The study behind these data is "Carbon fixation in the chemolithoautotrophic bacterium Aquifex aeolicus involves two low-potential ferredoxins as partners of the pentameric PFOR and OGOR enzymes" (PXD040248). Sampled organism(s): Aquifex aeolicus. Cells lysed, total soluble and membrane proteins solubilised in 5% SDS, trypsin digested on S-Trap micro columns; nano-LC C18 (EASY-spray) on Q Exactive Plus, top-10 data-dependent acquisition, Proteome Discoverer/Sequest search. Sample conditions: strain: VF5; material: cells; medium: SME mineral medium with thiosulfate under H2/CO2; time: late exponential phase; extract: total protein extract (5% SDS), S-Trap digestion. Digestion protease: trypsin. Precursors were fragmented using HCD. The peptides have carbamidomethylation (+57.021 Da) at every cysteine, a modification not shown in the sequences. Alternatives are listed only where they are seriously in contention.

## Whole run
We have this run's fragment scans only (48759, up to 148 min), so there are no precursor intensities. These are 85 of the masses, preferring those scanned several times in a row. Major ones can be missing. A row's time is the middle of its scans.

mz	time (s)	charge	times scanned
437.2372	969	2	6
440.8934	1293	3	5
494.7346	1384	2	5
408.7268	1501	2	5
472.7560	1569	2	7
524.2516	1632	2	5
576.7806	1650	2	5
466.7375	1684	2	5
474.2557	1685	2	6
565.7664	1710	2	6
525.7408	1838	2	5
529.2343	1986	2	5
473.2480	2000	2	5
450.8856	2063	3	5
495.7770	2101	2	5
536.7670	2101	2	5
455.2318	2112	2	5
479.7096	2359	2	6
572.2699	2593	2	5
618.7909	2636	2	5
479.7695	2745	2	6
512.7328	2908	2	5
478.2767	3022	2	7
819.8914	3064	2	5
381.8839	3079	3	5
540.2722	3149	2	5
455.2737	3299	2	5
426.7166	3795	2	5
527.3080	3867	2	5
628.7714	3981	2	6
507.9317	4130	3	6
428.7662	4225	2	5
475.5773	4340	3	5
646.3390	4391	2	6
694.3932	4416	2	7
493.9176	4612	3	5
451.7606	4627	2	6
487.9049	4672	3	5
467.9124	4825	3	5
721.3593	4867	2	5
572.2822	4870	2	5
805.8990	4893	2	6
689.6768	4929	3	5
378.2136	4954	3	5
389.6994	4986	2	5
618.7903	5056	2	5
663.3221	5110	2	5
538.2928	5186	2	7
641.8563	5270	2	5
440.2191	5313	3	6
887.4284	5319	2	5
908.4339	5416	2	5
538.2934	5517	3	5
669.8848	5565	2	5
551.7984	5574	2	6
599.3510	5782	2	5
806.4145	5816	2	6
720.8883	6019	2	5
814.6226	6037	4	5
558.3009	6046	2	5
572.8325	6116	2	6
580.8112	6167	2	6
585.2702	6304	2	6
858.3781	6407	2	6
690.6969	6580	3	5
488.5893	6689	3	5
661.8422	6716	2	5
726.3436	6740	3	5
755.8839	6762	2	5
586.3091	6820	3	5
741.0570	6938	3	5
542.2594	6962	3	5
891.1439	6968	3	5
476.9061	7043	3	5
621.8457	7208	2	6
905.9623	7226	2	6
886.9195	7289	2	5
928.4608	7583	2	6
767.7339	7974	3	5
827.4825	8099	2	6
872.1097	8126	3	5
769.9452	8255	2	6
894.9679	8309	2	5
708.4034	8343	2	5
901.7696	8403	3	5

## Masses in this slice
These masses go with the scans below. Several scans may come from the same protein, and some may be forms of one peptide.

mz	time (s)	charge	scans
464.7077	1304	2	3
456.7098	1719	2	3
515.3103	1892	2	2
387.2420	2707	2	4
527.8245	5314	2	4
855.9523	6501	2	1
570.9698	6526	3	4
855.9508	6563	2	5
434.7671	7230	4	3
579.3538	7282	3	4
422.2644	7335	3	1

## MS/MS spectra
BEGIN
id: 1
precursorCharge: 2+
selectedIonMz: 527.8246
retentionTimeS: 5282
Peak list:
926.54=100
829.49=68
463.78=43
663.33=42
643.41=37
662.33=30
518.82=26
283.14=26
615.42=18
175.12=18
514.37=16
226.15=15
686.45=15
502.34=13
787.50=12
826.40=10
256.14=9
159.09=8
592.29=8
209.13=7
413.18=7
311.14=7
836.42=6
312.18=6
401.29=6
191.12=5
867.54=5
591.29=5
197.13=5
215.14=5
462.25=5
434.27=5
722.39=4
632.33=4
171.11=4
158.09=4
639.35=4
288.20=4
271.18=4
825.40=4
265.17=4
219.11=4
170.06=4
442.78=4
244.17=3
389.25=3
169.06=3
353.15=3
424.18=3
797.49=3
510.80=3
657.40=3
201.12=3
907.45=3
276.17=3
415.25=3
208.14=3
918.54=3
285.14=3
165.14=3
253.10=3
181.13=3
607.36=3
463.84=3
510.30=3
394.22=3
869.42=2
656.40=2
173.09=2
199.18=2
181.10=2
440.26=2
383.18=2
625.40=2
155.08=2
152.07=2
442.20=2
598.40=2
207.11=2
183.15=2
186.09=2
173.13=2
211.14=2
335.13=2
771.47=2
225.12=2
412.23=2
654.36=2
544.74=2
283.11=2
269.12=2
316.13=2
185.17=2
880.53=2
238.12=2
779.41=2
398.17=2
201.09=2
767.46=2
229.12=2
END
Identified fragments: 175.12 [y1] | 288.20 [y2] | 401.29 [y3] | 514.37 [y4] | 643.41 [y5] | 829.49 [y6] | 415.25 [y6++] | 926.54 [y7] | 463.78 [y7++] | 226.15 [b2] | 412.23 [b3] | 654.36 [b5] | 880.53 [b7] | 158.09 [y1-NH3] | 271.18 [y2-NH3] | 625.40 [y5-H2O] | 208.14 [b2-H2O] | 209.13 [b2-NH3] | 394.22 [b3-H2O] | 518.82 [precursor-H2O++] | 316.13 [int. WE] | 413.18 [int. PWE] | 639.35 [int. PWEII] | 159.09 [imm(W)]
First choice: KPWEIIIR (0.99)
Protein: Large ribosomal subunit protein uL23 (rplW, O66433)

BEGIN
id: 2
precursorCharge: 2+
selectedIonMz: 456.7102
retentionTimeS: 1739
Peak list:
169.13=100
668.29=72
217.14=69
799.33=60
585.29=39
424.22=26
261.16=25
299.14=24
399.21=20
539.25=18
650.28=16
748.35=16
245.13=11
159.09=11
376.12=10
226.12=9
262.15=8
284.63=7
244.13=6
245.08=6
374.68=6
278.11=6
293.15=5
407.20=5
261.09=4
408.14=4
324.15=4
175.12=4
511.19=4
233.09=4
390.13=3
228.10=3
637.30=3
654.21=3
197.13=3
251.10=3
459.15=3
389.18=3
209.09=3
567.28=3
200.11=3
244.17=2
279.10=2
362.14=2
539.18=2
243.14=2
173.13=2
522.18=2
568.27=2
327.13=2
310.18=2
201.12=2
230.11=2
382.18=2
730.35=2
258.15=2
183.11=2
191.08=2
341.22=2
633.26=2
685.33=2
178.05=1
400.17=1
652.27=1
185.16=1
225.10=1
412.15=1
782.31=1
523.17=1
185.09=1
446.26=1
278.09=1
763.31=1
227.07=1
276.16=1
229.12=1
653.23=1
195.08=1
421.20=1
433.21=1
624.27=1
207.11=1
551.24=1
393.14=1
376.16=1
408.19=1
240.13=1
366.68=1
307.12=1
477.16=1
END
Identified fragments: 261.16 [y2] | 424.22 [y3] | 539.25 [y4] | 668.29 [y5] | 799.33 [y6] | 400.17 [y6++] | 245.13 [b2] | 652.27 [b5] | 243.14 [y2-H2O] | 244.13 [y2-NH3] | 407.20 [y3-NH3] | 650.28 [y5-H2O] | 217.14 [a2] | 624.27 [a5] | 227.07 [int. ED-H2O] | 233.09 [int. ME-CO] | 245.08 [int. ED] | 251.10 [int. DY-CO] | 261.09 [int. ME] | 278.11 [int. YN] | 279.10 [int. DY] | 376.12 [int. MED] | 390.13 [int. EDY-H2O] | 393.14 [int. DYN] | 408.14 [int. EDY] | 522.18 [int. EDYN] | 539.18 [int. MEDY]
First choice: LMEDYNK (0.99)
Protein: Large ribosomal subunit protein uL23 (rplW, O66433)

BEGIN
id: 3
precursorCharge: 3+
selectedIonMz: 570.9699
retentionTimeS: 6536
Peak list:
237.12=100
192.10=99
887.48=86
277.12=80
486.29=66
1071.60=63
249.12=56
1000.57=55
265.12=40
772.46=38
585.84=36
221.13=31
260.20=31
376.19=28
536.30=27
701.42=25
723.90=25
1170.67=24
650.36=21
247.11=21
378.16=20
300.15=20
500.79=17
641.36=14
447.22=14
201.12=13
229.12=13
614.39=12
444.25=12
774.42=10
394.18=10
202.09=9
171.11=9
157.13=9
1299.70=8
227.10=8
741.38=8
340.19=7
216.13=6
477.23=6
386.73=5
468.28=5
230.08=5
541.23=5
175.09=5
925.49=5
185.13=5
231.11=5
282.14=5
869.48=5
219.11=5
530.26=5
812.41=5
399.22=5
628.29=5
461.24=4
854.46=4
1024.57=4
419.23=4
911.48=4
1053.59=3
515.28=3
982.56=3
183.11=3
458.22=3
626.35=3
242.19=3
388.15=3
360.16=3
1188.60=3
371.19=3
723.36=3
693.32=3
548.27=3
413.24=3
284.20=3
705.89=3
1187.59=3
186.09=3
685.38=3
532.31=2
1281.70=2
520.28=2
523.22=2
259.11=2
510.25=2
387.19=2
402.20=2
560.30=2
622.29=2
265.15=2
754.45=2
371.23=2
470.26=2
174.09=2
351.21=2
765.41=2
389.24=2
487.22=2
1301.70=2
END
Identified fragments: 260.20 [y2] | 389.24 [y3] | 486.29 [y4] | 614.39 [y5] | 701.42 [y6] | 351.21 [y6++] | 772.46 [y7] | 386.73 [y7++] | 887.48 [y8] | 444.25 [y8++] | 1000.57 [y9] | 500.79 [y9++] | 1071.60 [y10] | 536.30 [y10++] | 1170.67 [y11] | 585.84 [y11++] | 1299.70 [y12] | 650.36 [y12++] | 723.90 [y13++] | 774.42 [y14++] | 265.12 [b2] | 541.23 [b4] | 242.19 [y2-H2O] | 371.23 [y3-H2O] | 468.28 [y4-H2O] | 754.45 [y7-H2O] | 869.48 [y8-H2O] | 982.56 [y9-H2O] | 1053.59 [y10-H2O] | 1281.70 [y12-H2O] | 641.36 [y12-H2O++] | 765.41 [y14-H2O++] | 247.11 [b2-H2O] | 394.18 [b3-H2O] | 523.22 [b4-H2O] | 622.29 [b5-H2O] | 693.32 [b6-H2O] | 237.12 [a2] | 157.13 [int. AL-CO] | 171.11 [int. VA] | 185.13 [int. AL] | 201.12 [int. EV-CO] | 216.13 [int. SK] | 221.13 [int. TF-CO] | 227.10 [int. PE] | 229.12 [int. EV] | 231.11 [int. TF-H2O] | 249.12 [int. TF] | 259.11 [int. FE-H2O] | 277.12 [int. FE] | 282.14 [int. EVA-H2O] | 284.20 [int. VAL] | 300.15 [int. EVA] | 340.19 [int. PEI] | 360.16 [int. TFE-H2O] | 371.19 [int. ALDA] | 376.19 [int. FEV] | 378.16 [int. TFE] | 387.19 [int. LDAS] | 399.22 [int. VALD] | 402.20 [int. DASK] | 413.24 [int. EVAL] | 447.22 [int. FEVA] | 477.23 [int. TFEV]
First choice: YTFEVALDASKPEIK (0.99)
Protein: Large ribosomal subunit protein uL23 (rplW, O66433)

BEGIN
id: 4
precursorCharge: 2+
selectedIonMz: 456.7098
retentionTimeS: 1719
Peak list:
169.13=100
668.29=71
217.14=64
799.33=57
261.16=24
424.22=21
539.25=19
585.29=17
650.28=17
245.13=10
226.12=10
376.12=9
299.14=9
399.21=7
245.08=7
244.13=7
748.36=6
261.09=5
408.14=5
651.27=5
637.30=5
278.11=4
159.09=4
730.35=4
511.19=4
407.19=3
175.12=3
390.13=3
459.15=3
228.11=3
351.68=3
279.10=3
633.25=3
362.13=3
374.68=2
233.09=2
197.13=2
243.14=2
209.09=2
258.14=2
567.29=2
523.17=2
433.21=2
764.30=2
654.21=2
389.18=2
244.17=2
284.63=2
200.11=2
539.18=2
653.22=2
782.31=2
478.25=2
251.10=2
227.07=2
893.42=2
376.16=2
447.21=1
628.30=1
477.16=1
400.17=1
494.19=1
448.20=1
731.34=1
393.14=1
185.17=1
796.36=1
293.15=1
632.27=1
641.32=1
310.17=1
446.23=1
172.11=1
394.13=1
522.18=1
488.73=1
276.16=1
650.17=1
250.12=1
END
The same precursor as scan 2 and at about the same time. Shared peaks include that scan's b2, y2, y3, y4, y5, y6 and y6++.
Identified fragments: 261.16 [y2] | 424.22 [y3] | 539.25 [y4] | 668.29 [y5] | 799.33 [y6] | 400.17 [y6++] | 245.13 [b2] | 243.14 [y2-H2O] | 244.13 [y2-NH3] | 407.19 [y3-NH3] | 650.28 [y5-H2O] | 217.14 [a2] | 227.07 [int. ED-H2O] | 233.09 [int. ME-CO] | 245.08 [int. ED] | 250.12 [int. YN-CO] | 251.10 [int. DY-CO] | 261.09 [int. ME] | 278.11 [int. YN] | 279.10 [int. DY] | 376.12 [int. MED] | 390.13 [int. EDY-H2O] | 393.14 [int. DYN] | 408.14 [int. EDY] | 539.18 [int. MEDY]
First choice: LMEDYNK (0.99)
Protein: Large ribosomal subunit protein uL23 (rplW, O66433)

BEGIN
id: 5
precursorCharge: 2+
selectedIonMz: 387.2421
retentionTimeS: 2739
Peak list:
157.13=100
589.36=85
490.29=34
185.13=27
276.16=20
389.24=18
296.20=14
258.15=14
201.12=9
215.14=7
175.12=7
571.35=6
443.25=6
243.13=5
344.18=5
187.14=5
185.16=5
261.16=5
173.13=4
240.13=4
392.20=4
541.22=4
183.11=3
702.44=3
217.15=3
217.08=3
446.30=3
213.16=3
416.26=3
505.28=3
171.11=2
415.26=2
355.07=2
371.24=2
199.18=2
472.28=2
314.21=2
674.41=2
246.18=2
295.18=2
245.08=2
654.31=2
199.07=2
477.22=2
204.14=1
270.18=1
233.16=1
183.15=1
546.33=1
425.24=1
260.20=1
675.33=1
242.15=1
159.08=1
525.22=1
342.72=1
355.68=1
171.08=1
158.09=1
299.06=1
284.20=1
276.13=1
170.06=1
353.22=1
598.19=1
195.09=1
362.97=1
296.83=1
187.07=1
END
Identified fragments: 276.16 [y2] | 389.24 [y3] | 490.29 [y4] | 589.36 [y5] | 295.18 [y5++] | 702.44 [y6] | 185.13 [b2] | 284.20 [b3] | 258.15 [y2-H2O] | 472.28 [y4-H2O] | 571.35 [y5-H2O] | 342.72 [y6-H2O++] | 157.13 [a2] | 173.13 [int. VT-CO] | 183.11 [int. VT-H2O] | 185.16 [int. IV-CO] | 187.14 [int. TL-CO] | 201.12 [int. VT] | 213.16 [int. IV] | 215.14 [int. TL] | 243.13 [int. LE] | 296.20 [int. IVT-H2O] | 314.21 [int. IVT] | 344.18 [int. TLE] | 443.25 [int. VTLE]
First choice: AIVTLEK (0.99)
Protein: Large ribosomal subunit protein uL23 (rplW, O66433)

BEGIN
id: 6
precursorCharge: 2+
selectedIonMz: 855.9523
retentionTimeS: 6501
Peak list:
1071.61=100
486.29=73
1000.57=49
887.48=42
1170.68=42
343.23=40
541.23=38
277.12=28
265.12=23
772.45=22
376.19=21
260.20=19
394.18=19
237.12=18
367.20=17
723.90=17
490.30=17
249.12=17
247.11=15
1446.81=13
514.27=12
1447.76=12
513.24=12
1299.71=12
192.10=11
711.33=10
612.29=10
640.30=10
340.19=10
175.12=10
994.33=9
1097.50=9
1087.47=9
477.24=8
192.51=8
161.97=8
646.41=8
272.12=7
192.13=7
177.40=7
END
Same neutral mass as scan 3, in a different charge state. Recurring here: that scan's y4, y7, y8, y9, y10, y11, y12 and y13++.
Identified fragments: 260.20 [y2] | 486.29 [y4] | 772.45 [y7] | 887.48 [y8] | 1000.57 [y9] | 1071.61 [y10] | 1170.68 [y11] | 1299.71 [y12] | 723.90 [y13++] | 265.12 [b2] | 541.23 [b4] | 640.30 [b5] | 711.33 [b6] | 1097.50 [b10] | 247.11 [b2-H2O] | 394.18 [b3-H2O] | 237.12 [a2] | 513.24 [a4] | 249.12 [int. TF] | 277.12 [int. FE] | 340.19 [int. PEI] | 376.19 [int. FEV] | 477.24 [int. TFEV]
First choice: YTFEVALDASKPEIK (0.99)
Protein: Large ribosomal subunit protein uL23 (rplW, O66433)

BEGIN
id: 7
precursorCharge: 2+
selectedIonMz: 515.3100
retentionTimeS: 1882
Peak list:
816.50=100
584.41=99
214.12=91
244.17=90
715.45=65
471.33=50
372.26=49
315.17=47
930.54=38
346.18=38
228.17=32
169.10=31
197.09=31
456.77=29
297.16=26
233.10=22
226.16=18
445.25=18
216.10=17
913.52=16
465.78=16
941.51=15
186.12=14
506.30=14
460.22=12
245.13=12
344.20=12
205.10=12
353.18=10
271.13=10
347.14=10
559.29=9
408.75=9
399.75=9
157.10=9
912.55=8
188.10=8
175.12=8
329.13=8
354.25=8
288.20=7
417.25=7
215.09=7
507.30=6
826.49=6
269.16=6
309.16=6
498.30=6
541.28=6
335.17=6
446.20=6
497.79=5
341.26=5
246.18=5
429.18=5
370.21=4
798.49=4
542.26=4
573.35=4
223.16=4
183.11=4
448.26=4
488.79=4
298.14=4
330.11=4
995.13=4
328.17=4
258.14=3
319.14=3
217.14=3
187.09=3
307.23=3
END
Identified fragments: 244.17 [y2] | 372.26 [y3] | 471.33 [y4] | 584.41 [y5] | 715.45 [y6] | 816.50 [y7] | 408.75 [y7++] | 930.54 [y8] | 465.78 [y8++] | 214.12 [b2] | 315.17 [b3] | 446.20 [b4] | 559.29 [b5] | 226.16 [y2-H2O] | 354.25 [y3-H2O] | 798.49 [y7-H2O] | 399.75 [y7-H2O++] | 913.52 [y8-NH3] | 456.77 [y8-H2O++] | 197.09 [b2-NH3] | 297.16 [b3-H2O] | 298.14 [b3-NH3] | 429.18 [b4-NH3] | 541.28 [b5-H2O] | 542.26 [b5-NH3] | 186.12 [a2] | 506.30 [precursor-H2O++] | 188.10 [int. NT-CO] | 205.10 [int. TM-CO] | 215.09 [int. TM-H2O] | 216.10 [int. NT] | 217.14 [int. MI-CO] | 228.17 [int. VK] | 233.10 [int. TM] | 245.13 [int. MI] | 328.17 [int. TMI-H2O] | 329.13 [int. NTM-H2O] | 341.26 [int. IVK] | 344.20 [int. MIV] | 346.18 [int. TMI] | 347.14 [int. NTM] | 445.25 [int. TMIV] | 460.22 [int. NTMI]
First choice: VNTMIVKPK (0.99)
Protein: Large ribosomal subunit protein uL23 (rplW, O66433)

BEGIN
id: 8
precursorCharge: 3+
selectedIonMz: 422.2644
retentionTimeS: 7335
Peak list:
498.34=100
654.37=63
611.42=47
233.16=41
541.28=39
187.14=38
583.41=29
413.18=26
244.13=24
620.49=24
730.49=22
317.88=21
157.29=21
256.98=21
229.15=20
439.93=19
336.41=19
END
Against scan 1, the neutral mass is about 210.14 Da heavier. The peaks in common include scan 1's b5. Moved by the same mass: scan 1's y2 to 498.34 (y4 here), y3 to 611.42 (y5 here).
Identified fragments: 229.15 [y2] | 498.34 [y4] | 611.42 [y5] | 541.28 [b4] | 654.37 [b5] | 413.18 [int. PWE]
First choice: KPWEIIIRPI (0.90)
Protein: Large ribosomal subunit protein uL23 (rplW, O66433)

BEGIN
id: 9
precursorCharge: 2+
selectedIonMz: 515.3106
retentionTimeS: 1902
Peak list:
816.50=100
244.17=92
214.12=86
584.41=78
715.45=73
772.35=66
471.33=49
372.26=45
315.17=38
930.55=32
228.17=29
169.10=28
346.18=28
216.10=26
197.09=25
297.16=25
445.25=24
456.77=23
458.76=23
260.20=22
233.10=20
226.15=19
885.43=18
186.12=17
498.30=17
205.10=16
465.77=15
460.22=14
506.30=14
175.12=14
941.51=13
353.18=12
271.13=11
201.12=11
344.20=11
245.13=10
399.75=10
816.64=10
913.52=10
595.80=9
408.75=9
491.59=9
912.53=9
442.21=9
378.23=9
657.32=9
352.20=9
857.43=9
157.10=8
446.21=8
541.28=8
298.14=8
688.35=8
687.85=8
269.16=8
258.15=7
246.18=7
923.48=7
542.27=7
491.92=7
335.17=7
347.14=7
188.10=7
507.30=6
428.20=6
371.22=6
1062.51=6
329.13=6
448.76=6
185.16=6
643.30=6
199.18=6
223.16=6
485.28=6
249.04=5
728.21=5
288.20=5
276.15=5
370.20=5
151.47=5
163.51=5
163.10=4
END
Same precursor as scan 7 and at about the same time. The peaks in common include scan 7's y3, y4, y5, y6, y7, y7++, y8 and y8++.
Identified fragments: 244.17 [y2] | 372.26 [y3] | 471.33 [y4] | 584.41 [y5] | 715.45 [y6] | 816.50 [y7] | 408.75 [y7++] | 930.55 [y8] | 465.77 [y8++] | 214.12 [b2] | 315.17 [b3] | 446.21 [b4] | 226.15 [y2-H2O] | 399.75 [y7-H2O++] | 912.53 [y8-H2O] | 913.52 [y8-NH3] | 456.77 [y8-H2O++] | 197.09 [b2-NH3] | 297.16 [b3-H2O] | 298.14 [b3-NH3] | 428.20 [b4-H2O] | 541.28 [b5-H2O] | 542.27 [b5-NH3] | 186.12 [a2] | 506.30 [precursor-H2O++] | 188.10 [int. NT-CO] | 205.10 [int. TM-CO] | 216.10 [int. NT] | 228.17 [int. VK] | 233.10 [int. TM] | 245.13 [int. MI] | 329.13 [int. NTM-H2O] | 344.20 [int. MIV] | 346.18 [int. TMI] | 347.14 [int. NTM] | 445.25 [int. TMIV] | 460.22 [int. NTMI]
First choice: VNTMIVKPK (0.99)
Protein: Large ribosomal subunit protein uL23 (rplW, O66433)

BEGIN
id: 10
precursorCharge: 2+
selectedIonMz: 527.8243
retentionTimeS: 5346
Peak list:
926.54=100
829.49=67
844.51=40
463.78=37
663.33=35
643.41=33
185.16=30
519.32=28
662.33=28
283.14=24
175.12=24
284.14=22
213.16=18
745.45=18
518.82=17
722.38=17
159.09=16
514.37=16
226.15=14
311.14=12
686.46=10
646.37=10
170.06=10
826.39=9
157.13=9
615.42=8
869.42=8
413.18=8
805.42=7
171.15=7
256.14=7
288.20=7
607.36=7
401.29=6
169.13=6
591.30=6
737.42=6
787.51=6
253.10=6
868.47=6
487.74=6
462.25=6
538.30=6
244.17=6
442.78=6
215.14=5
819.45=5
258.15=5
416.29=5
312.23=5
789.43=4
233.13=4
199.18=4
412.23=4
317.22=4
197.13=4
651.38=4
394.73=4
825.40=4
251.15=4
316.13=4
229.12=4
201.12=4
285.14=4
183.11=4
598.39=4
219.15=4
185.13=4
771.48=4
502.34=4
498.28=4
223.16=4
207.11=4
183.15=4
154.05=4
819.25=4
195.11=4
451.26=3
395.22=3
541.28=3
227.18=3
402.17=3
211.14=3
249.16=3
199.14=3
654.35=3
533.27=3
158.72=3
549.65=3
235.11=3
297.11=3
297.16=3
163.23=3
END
Same precursor as scan 1. Recurring here: that scan's y1, y2, y3, y4, y5, y6, y7 and y7++.
Identified fragments: 175.12 [y1] | 288.20 [y2] | 401.29 [y3] | 514.37 [y4] | 643.41 [y5] | 829.49 [y6] | 926.54 [y7] | 463.78 [y7++] | 226.15 [b2] | 412.23 [b3] | 541.28 [b4] | 654.35 [b5] | 518.82 [precursor-H2O++] | 413.18 [int. PWE] | 159.09 [imm(W)]
First choice: KPWEIIIR (0.99)
Protein: Large ribosomal subunit protein uL23 (rplW, O66433)

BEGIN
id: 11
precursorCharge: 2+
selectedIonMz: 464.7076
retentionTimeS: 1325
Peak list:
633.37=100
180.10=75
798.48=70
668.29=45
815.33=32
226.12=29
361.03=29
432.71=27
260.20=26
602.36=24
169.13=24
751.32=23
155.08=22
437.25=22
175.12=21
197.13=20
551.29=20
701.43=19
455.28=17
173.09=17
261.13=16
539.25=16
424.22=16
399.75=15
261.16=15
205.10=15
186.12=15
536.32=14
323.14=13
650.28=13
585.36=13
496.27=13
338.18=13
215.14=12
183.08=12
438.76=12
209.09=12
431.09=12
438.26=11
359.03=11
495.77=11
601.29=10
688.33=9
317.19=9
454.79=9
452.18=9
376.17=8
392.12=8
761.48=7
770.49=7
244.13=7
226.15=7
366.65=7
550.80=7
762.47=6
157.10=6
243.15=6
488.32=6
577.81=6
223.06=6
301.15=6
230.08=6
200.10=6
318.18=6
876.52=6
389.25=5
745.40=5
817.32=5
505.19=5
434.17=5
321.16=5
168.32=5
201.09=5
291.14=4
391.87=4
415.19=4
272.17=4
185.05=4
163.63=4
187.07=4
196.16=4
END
Relative to scan 2, this peptide measures about 15.99 Da heavier. Recurring here: scan 2's y2, y3, y4 and y5. Moved by the same mass: that scan's b2 to 261.13, y6 to 815.33.
Identified fragments: 261.16 [y2] | 424.22 [y3] | 539.25 [y4] | 668.29 [y5] | 815.33 [y6] | 261.13 [b2] | 505.19 [b4] | 243.15 [y2-H2O] | 244.13 [y2-NH3] | 650.28 [y5-H2O] | 751.32 [y6-CH4SO] | 197.13 [b2-CH4SO] | 432.71 [precursor-CH4SO++]
First choice: LM(ox)EDYNK (0.90)
Protein: Large ribosomal subunit protein uL23 (rplW, O66433)
Looks chimeric with: KPVNVLTR/2 at m/z 463.79, with 175.12 [y1] | 226.15 [b2] | 389.25 [y3] | 488.32 [y4] | 602.36 [y5] | 701.43 [y6] | 798.48 [y7]

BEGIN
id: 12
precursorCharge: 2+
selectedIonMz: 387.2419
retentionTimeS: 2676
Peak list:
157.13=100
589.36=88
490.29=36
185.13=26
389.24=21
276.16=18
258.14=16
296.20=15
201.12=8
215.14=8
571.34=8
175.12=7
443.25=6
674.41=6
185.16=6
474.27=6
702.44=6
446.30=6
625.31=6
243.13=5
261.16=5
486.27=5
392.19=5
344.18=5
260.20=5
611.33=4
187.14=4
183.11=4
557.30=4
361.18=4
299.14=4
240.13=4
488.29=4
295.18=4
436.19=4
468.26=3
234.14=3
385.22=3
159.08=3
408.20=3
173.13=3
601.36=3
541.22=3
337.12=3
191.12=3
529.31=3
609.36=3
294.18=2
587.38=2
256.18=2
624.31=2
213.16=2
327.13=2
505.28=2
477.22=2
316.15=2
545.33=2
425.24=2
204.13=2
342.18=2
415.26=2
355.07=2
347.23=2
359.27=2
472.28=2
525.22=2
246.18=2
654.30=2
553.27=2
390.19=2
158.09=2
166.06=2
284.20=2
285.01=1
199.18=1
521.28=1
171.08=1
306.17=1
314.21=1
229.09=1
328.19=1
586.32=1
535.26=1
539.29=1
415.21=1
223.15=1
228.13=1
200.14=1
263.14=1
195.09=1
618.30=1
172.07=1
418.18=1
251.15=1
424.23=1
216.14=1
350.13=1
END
The same precursor as scan 5. Shared peaks include scan 5's b2, b3, y2, y3, y4, y5, y5++ and y6.
Identified fragments: 276.16 [y2] | 389.24 [y3] | 490.29 [y4] | 589.36 [y5] | 295.18 [y5++] | 702.44 [y6] | 185.13 [b2] | 284.20 [b3] | 258.14 [y2-H2O] | 472.28 [y4-H2O] | 571.34 [y5-H2O] | 609.36 [b6-H2O] | 157.13 [a2] | 173.13 [int. VT-CO] | 183.11 [int. VT-H2O] | 185.16 [int. IV-CO] | 187.14 [int. TL-CO] | 201.12 [int. VT] | 213.16 [int. IV] | 215.14 [int. TL] | 243.13 [int. LE] | 296.20 [int. IVT-H2O] | 314.21 [int. IVT] | 344.18 [int. TLE] | 443.25 [int. VTLE]
First choice: AIVTLEK (0.99)
Protein: Large ribosomal subunit protein uL23 (rplW, O66433)
Looks chimeric with: RVETALNNLK/3 at m/z 386.56, with 256.18 [b2] | 260.20 [y2] | 385.22 [b3] | 486.27 [b4] | 488.29 [y4] | 557.30 [b5] | 601.36 [y5]

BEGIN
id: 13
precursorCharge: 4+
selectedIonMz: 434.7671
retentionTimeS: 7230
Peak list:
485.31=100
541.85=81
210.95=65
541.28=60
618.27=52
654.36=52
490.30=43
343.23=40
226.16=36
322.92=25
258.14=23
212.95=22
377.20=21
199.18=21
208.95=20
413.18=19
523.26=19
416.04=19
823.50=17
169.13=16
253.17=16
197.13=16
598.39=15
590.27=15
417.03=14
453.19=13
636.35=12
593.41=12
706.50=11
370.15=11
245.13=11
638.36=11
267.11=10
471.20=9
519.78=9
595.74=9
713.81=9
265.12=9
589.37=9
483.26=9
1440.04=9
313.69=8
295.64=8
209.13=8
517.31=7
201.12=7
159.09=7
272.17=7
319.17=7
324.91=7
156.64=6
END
Against scan 10, this peptide measures about 681.41 Da heavier. The peaks in common include that scan's b2, b4 and b5.
Identified fragments: 377.20 [y3] | 485.31 [y8++] | 541.85 [y9++] | 598.39 [y10++] | 226.16 [b2] | 541.28 [b4] | 654.36 [b5] | 258.14 [y2-H2O] | 209.13 [b2-NH3] | 523.26 [b4-H2O] | 636.35 [b5-H2O] | 319.17 [b5-NH3++] | 413.18 [int. PWE] | 159.09 [imm(W)]
First choice: KPWEIIIRPIITEK (0.90)
Protein: Large ribosomal subunit protein uL23 (rplW, O66433)
Looks chimeric with: EHFGFPVFPVK/3 at m/z 435.23, with 267.11 [b2] | 343.23 [y3] | 471.20 [b4] | 490.30 [y4] | 589.37 [y5] | 618.27 [b5]

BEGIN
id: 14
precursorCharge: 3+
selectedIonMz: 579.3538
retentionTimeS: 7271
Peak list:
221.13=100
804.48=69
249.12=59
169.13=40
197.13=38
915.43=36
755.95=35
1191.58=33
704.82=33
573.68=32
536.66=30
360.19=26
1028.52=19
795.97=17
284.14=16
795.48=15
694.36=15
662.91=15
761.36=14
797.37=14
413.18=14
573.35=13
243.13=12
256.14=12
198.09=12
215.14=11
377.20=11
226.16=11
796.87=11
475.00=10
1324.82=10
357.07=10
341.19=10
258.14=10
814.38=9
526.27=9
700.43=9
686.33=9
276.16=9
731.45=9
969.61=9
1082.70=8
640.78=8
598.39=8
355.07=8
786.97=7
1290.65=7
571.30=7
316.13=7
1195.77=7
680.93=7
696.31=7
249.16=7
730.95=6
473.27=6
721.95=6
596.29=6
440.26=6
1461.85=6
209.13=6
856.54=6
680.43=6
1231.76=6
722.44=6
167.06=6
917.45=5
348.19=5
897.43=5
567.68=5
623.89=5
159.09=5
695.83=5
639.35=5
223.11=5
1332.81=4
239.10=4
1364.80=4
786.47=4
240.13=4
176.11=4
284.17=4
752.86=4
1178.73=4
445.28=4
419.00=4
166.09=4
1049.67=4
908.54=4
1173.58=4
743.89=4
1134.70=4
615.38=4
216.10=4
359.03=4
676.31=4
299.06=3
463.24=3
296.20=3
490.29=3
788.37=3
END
Same neutral mass as scan 13, at another charge. Shared peaks include scan 13's b2, y3 and y10++.
Identified fragments: 276.16 [y2] | 377.20 [y3] | 490.29 [y4] | 700.43 [y6] | 969.61 [y8] | 1082.70 [y9] | 1195.77 [y10] | 598.39 [y10++] | 1324.82 [y11] | 662.91 [y11++] | 755.95 [y12++] | 804.48 [y13++] | 536.66 [y13+++] | 226.16 [b2] | 623.89 [b10++] | 680.43 [b11++] | 730.95 [b12++] | 795.48 [b13++] | 258.14 [y2-H2O] | 795.97 [y13-NH3++] | 209.13 [b2-NH3] | 615.38 [b10-NH3++] | 721.95 [b12-H2O++] | 722.44 [b12-NH3++] | 786.47 [b13-H2O++] | 786.97 [b13-NH3++] | 573.35 [precursor-H2O+++] | 573.68 [precursor-NH3+++] | 413.18 [int. PWE] | 526.27 [int. PWEI] | 639.35 [int. PWEII] | 159.09 [imm(W)] | 680.93 [b11++ iso1] | 731.45 [b12++ iso1]
First choice: KPWEIIIRPIITEK (0.99)
Protein: Large ribosomal subunit protein uL23 (rplW, O66433)
Looks chimeric with: TFVPVYITQDMVGHK/3 at m/z 578.97, with 249.12 [b2] | 284.17 [y2] | 341.19 [y3] | 348.19 [b3] | 440.26 [y4] | 571.30 [y5] | 686.33 [y6] | 814.38 [y7] | 915.43 [y8] | 1028.52 [y9] | 1191.58 [y10] | 1290.65 [y11]

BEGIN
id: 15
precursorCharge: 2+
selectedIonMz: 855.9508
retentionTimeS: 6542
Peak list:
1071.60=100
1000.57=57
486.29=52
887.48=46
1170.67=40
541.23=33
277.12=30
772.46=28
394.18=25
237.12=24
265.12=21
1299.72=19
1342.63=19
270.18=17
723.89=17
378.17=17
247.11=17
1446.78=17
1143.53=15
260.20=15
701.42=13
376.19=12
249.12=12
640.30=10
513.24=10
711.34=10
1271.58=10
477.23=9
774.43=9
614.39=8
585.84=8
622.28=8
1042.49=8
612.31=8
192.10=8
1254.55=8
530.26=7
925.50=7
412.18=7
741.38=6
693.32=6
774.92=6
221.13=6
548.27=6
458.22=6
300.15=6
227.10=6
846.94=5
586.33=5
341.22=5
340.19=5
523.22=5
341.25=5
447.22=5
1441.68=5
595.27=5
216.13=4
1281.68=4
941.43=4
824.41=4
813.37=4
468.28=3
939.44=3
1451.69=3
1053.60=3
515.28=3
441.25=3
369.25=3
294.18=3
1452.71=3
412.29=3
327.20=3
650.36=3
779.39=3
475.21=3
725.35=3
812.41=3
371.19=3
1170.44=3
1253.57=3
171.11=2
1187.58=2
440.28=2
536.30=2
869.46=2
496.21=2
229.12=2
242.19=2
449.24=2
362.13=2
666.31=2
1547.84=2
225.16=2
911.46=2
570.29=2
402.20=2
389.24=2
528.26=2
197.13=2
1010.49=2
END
The same neutral mass as scan 3, at another charge and at about the same time. Shared peaks include that scan's y10, y10++, y11, y11++, y12, y12++, y13++ and y14++.
Identified fragments: 260.20 [y2] | 389.24 [y3] | 486.29 [y4] | 614.39 [y5] | 701.42 [y6] | 772.46 [y7] | 887.48 [y8] | 1000.57 [y9] | 1071.60 [y10] | 536.30 [y10++] | 1170.67 [y11] | 585.84 [y11++] | 1299.72 [y12] | 650.36 [y12++] | 1446.78 [y13] | 723.89 [y13++] | 1547.84 [y14] | 774.43 [y14++] | 265.12 [b2] | 412.18 [b3] | 541.23 [b4] | 640.30 [b5] | 711.34 [b6] | 824.41 [b7] | 939.44 [b8] | 1010.49 [b9] | 1451.69 [b13] | 242.19 [y2-H2O] | 468.28 [y4-H2O] | 1053.60 [y10-H2O] | 247.11 [b2-H2O] | 394.18 [b3-H2O] | 523.22 [b4-H2O] | 622.28 [b5-H2O] | 693.32 [b6-H2O] | 237.12 [a2] | 513.24 [a4] | 612.31 [a5] | 846.94 [precursor-H2O++] | 171.11 [int. VA] | 216.13 [int. SK] | 221.13 [int. TF-CO] | 227.10 [int. PE] | 229.12 [int. EV] | 249.12 [int. TF] | 277.12 [int. FE] | 300.15 [int. EVA] | 340.19 [int. PEI] | 371.19 [int. ALDA] | 376.19 [int. FEV] | 378.17 [int. TFE] | 402.20 [int. DASK] | 447.22 [int. FEVA] | 477.23 [int. TFEV]
First choice: YTFEVALDASKPEIK (0.99)
Protein: Large ribosomal subunit protein uL23 (rplW, O66433)

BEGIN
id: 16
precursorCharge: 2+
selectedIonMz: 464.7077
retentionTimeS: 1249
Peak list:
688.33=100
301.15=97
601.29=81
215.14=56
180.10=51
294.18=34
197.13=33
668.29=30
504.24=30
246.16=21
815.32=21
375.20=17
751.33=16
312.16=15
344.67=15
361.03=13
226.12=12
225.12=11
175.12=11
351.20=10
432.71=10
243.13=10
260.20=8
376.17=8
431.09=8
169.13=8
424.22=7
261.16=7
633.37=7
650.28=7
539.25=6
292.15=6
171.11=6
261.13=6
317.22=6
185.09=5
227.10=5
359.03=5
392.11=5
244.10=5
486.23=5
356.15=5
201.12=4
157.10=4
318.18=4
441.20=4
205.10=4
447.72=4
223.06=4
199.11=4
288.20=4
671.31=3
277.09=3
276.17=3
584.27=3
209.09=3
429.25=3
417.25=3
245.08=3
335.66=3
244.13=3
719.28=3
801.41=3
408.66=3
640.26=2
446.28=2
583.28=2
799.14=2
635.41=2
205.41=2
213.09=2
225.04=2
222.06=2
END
The same precursor as scan 11. The peaks in common include scan 11's b2, y2, y3, y4, y5 and y6.
Identified fragments: 261.16 [y2] | 424.22 [y3] | 539.25 [y4] | 668.29 [y5] | 815.32 [y6] | 261.13 [b2] | 244.13 [y2-NH3] | 650.28 [y5-H2O] | 751.33 [y6-CH4SO] | 197.13 [b2-CH4SO] | 441.20 [b4-CH4SO] | 432.71 [precursor-CH4SO++]
First choice: LM(ox)EDYNK (0.90)
Protein: Large ribosomal subunit protein uL23 (rplW, O66433)

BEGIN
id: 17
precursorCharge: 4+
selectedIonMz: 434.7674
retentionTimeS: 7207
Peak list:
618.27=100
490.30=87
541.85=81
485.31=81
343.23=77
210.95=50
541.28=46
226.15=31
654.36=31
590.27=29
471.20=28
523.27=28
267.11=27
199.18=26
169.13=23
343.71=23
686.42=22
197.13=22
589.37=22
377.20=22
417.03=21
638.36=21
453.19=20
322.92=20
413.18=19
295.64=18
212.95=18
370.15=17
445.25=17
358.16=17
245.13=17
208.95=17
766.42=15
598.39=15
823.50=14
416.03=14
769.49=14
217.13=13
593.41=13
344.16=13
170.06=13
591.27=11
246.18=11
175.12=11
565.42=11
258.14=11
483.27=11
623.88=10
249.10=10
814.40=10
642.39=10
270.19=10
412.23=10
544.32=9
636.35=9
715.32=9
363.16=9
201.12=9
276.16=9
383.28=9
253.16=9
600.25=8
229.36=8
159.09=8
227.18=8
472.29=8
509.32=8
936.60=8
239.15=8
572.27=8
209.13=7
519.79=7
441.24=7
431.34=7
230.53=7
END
The same neutral mass as scan 14, in a different charge state. The peaks in common include scan 14's b2, b10++, y2, y3 and y10++.
Identified fragments: 276.16 [y2] | 377.20 [y3] | 485.31 [y8++] | 541.85 [y9++] | 598.39 [y10++] | 226.15 [b2] | 412.23 [b3] | 541.28 [b4] | 654.36 [b5] | 623.88 [b10++] | 258.14 [y2-H2O] | 209.13 [b2-NH3] | 523.27 [b4-H2O] | 636.35 [b5-H2O] | 383.28 [int. IIR] | 413.18 [int. PWE] | 159.09 [imm(W)]
First choice: KPWEIIIRPIITEK (0.99)
Protein: Large ribosomal subunit protein uL23 (rplW, O66433)
Looks chimeric with: EHFGFPVFPVK/3 at m/z 435.23, with 246.18 [y2] | 267.11 [b2] | 343.23 [y3] | 471.20 [b4] | 490.30 [y4] | 589.37 [y5] | 618.27 [b5] | 686.42 [y6] | 715.32 [b6]

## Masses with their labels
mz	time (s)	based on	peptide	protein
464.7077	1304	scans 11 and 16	LM(ox)EDYNK	rplW
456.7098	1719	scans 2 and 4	LMEDYNK	rplW
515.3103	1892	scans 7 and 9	VNTMIVKPK	rplW
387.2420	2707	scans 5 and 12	AIVTLEK	rplW
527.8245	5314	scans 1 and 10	KPWEIIIR	rplW
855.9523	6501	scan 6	YTFEVALDASKPEIK	rplW
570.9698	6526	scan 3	YTFEVALDASKPEIK	rplW
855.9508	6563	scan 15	YTFEVALDASKPEIK	rplW
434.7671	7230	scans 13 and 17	KPWEIIIRPIITEK	rplW
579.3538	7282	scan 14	KPWEIIIRPIITEK	rplW
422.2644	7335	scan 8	KPWEIIIRPI	rplW

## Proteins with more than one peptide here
- Scans 1, 2, 3, 4, 5, 6, 7, 8, 9, 10, 11, 12, 13, 14, 15, 16 and 17: 7 peptides of Large ribosomal subunit protein uL23 (rplW, O66433). These scans cover residues 5-18, 22-43, 57-65 and 85-91 of its 103 residues.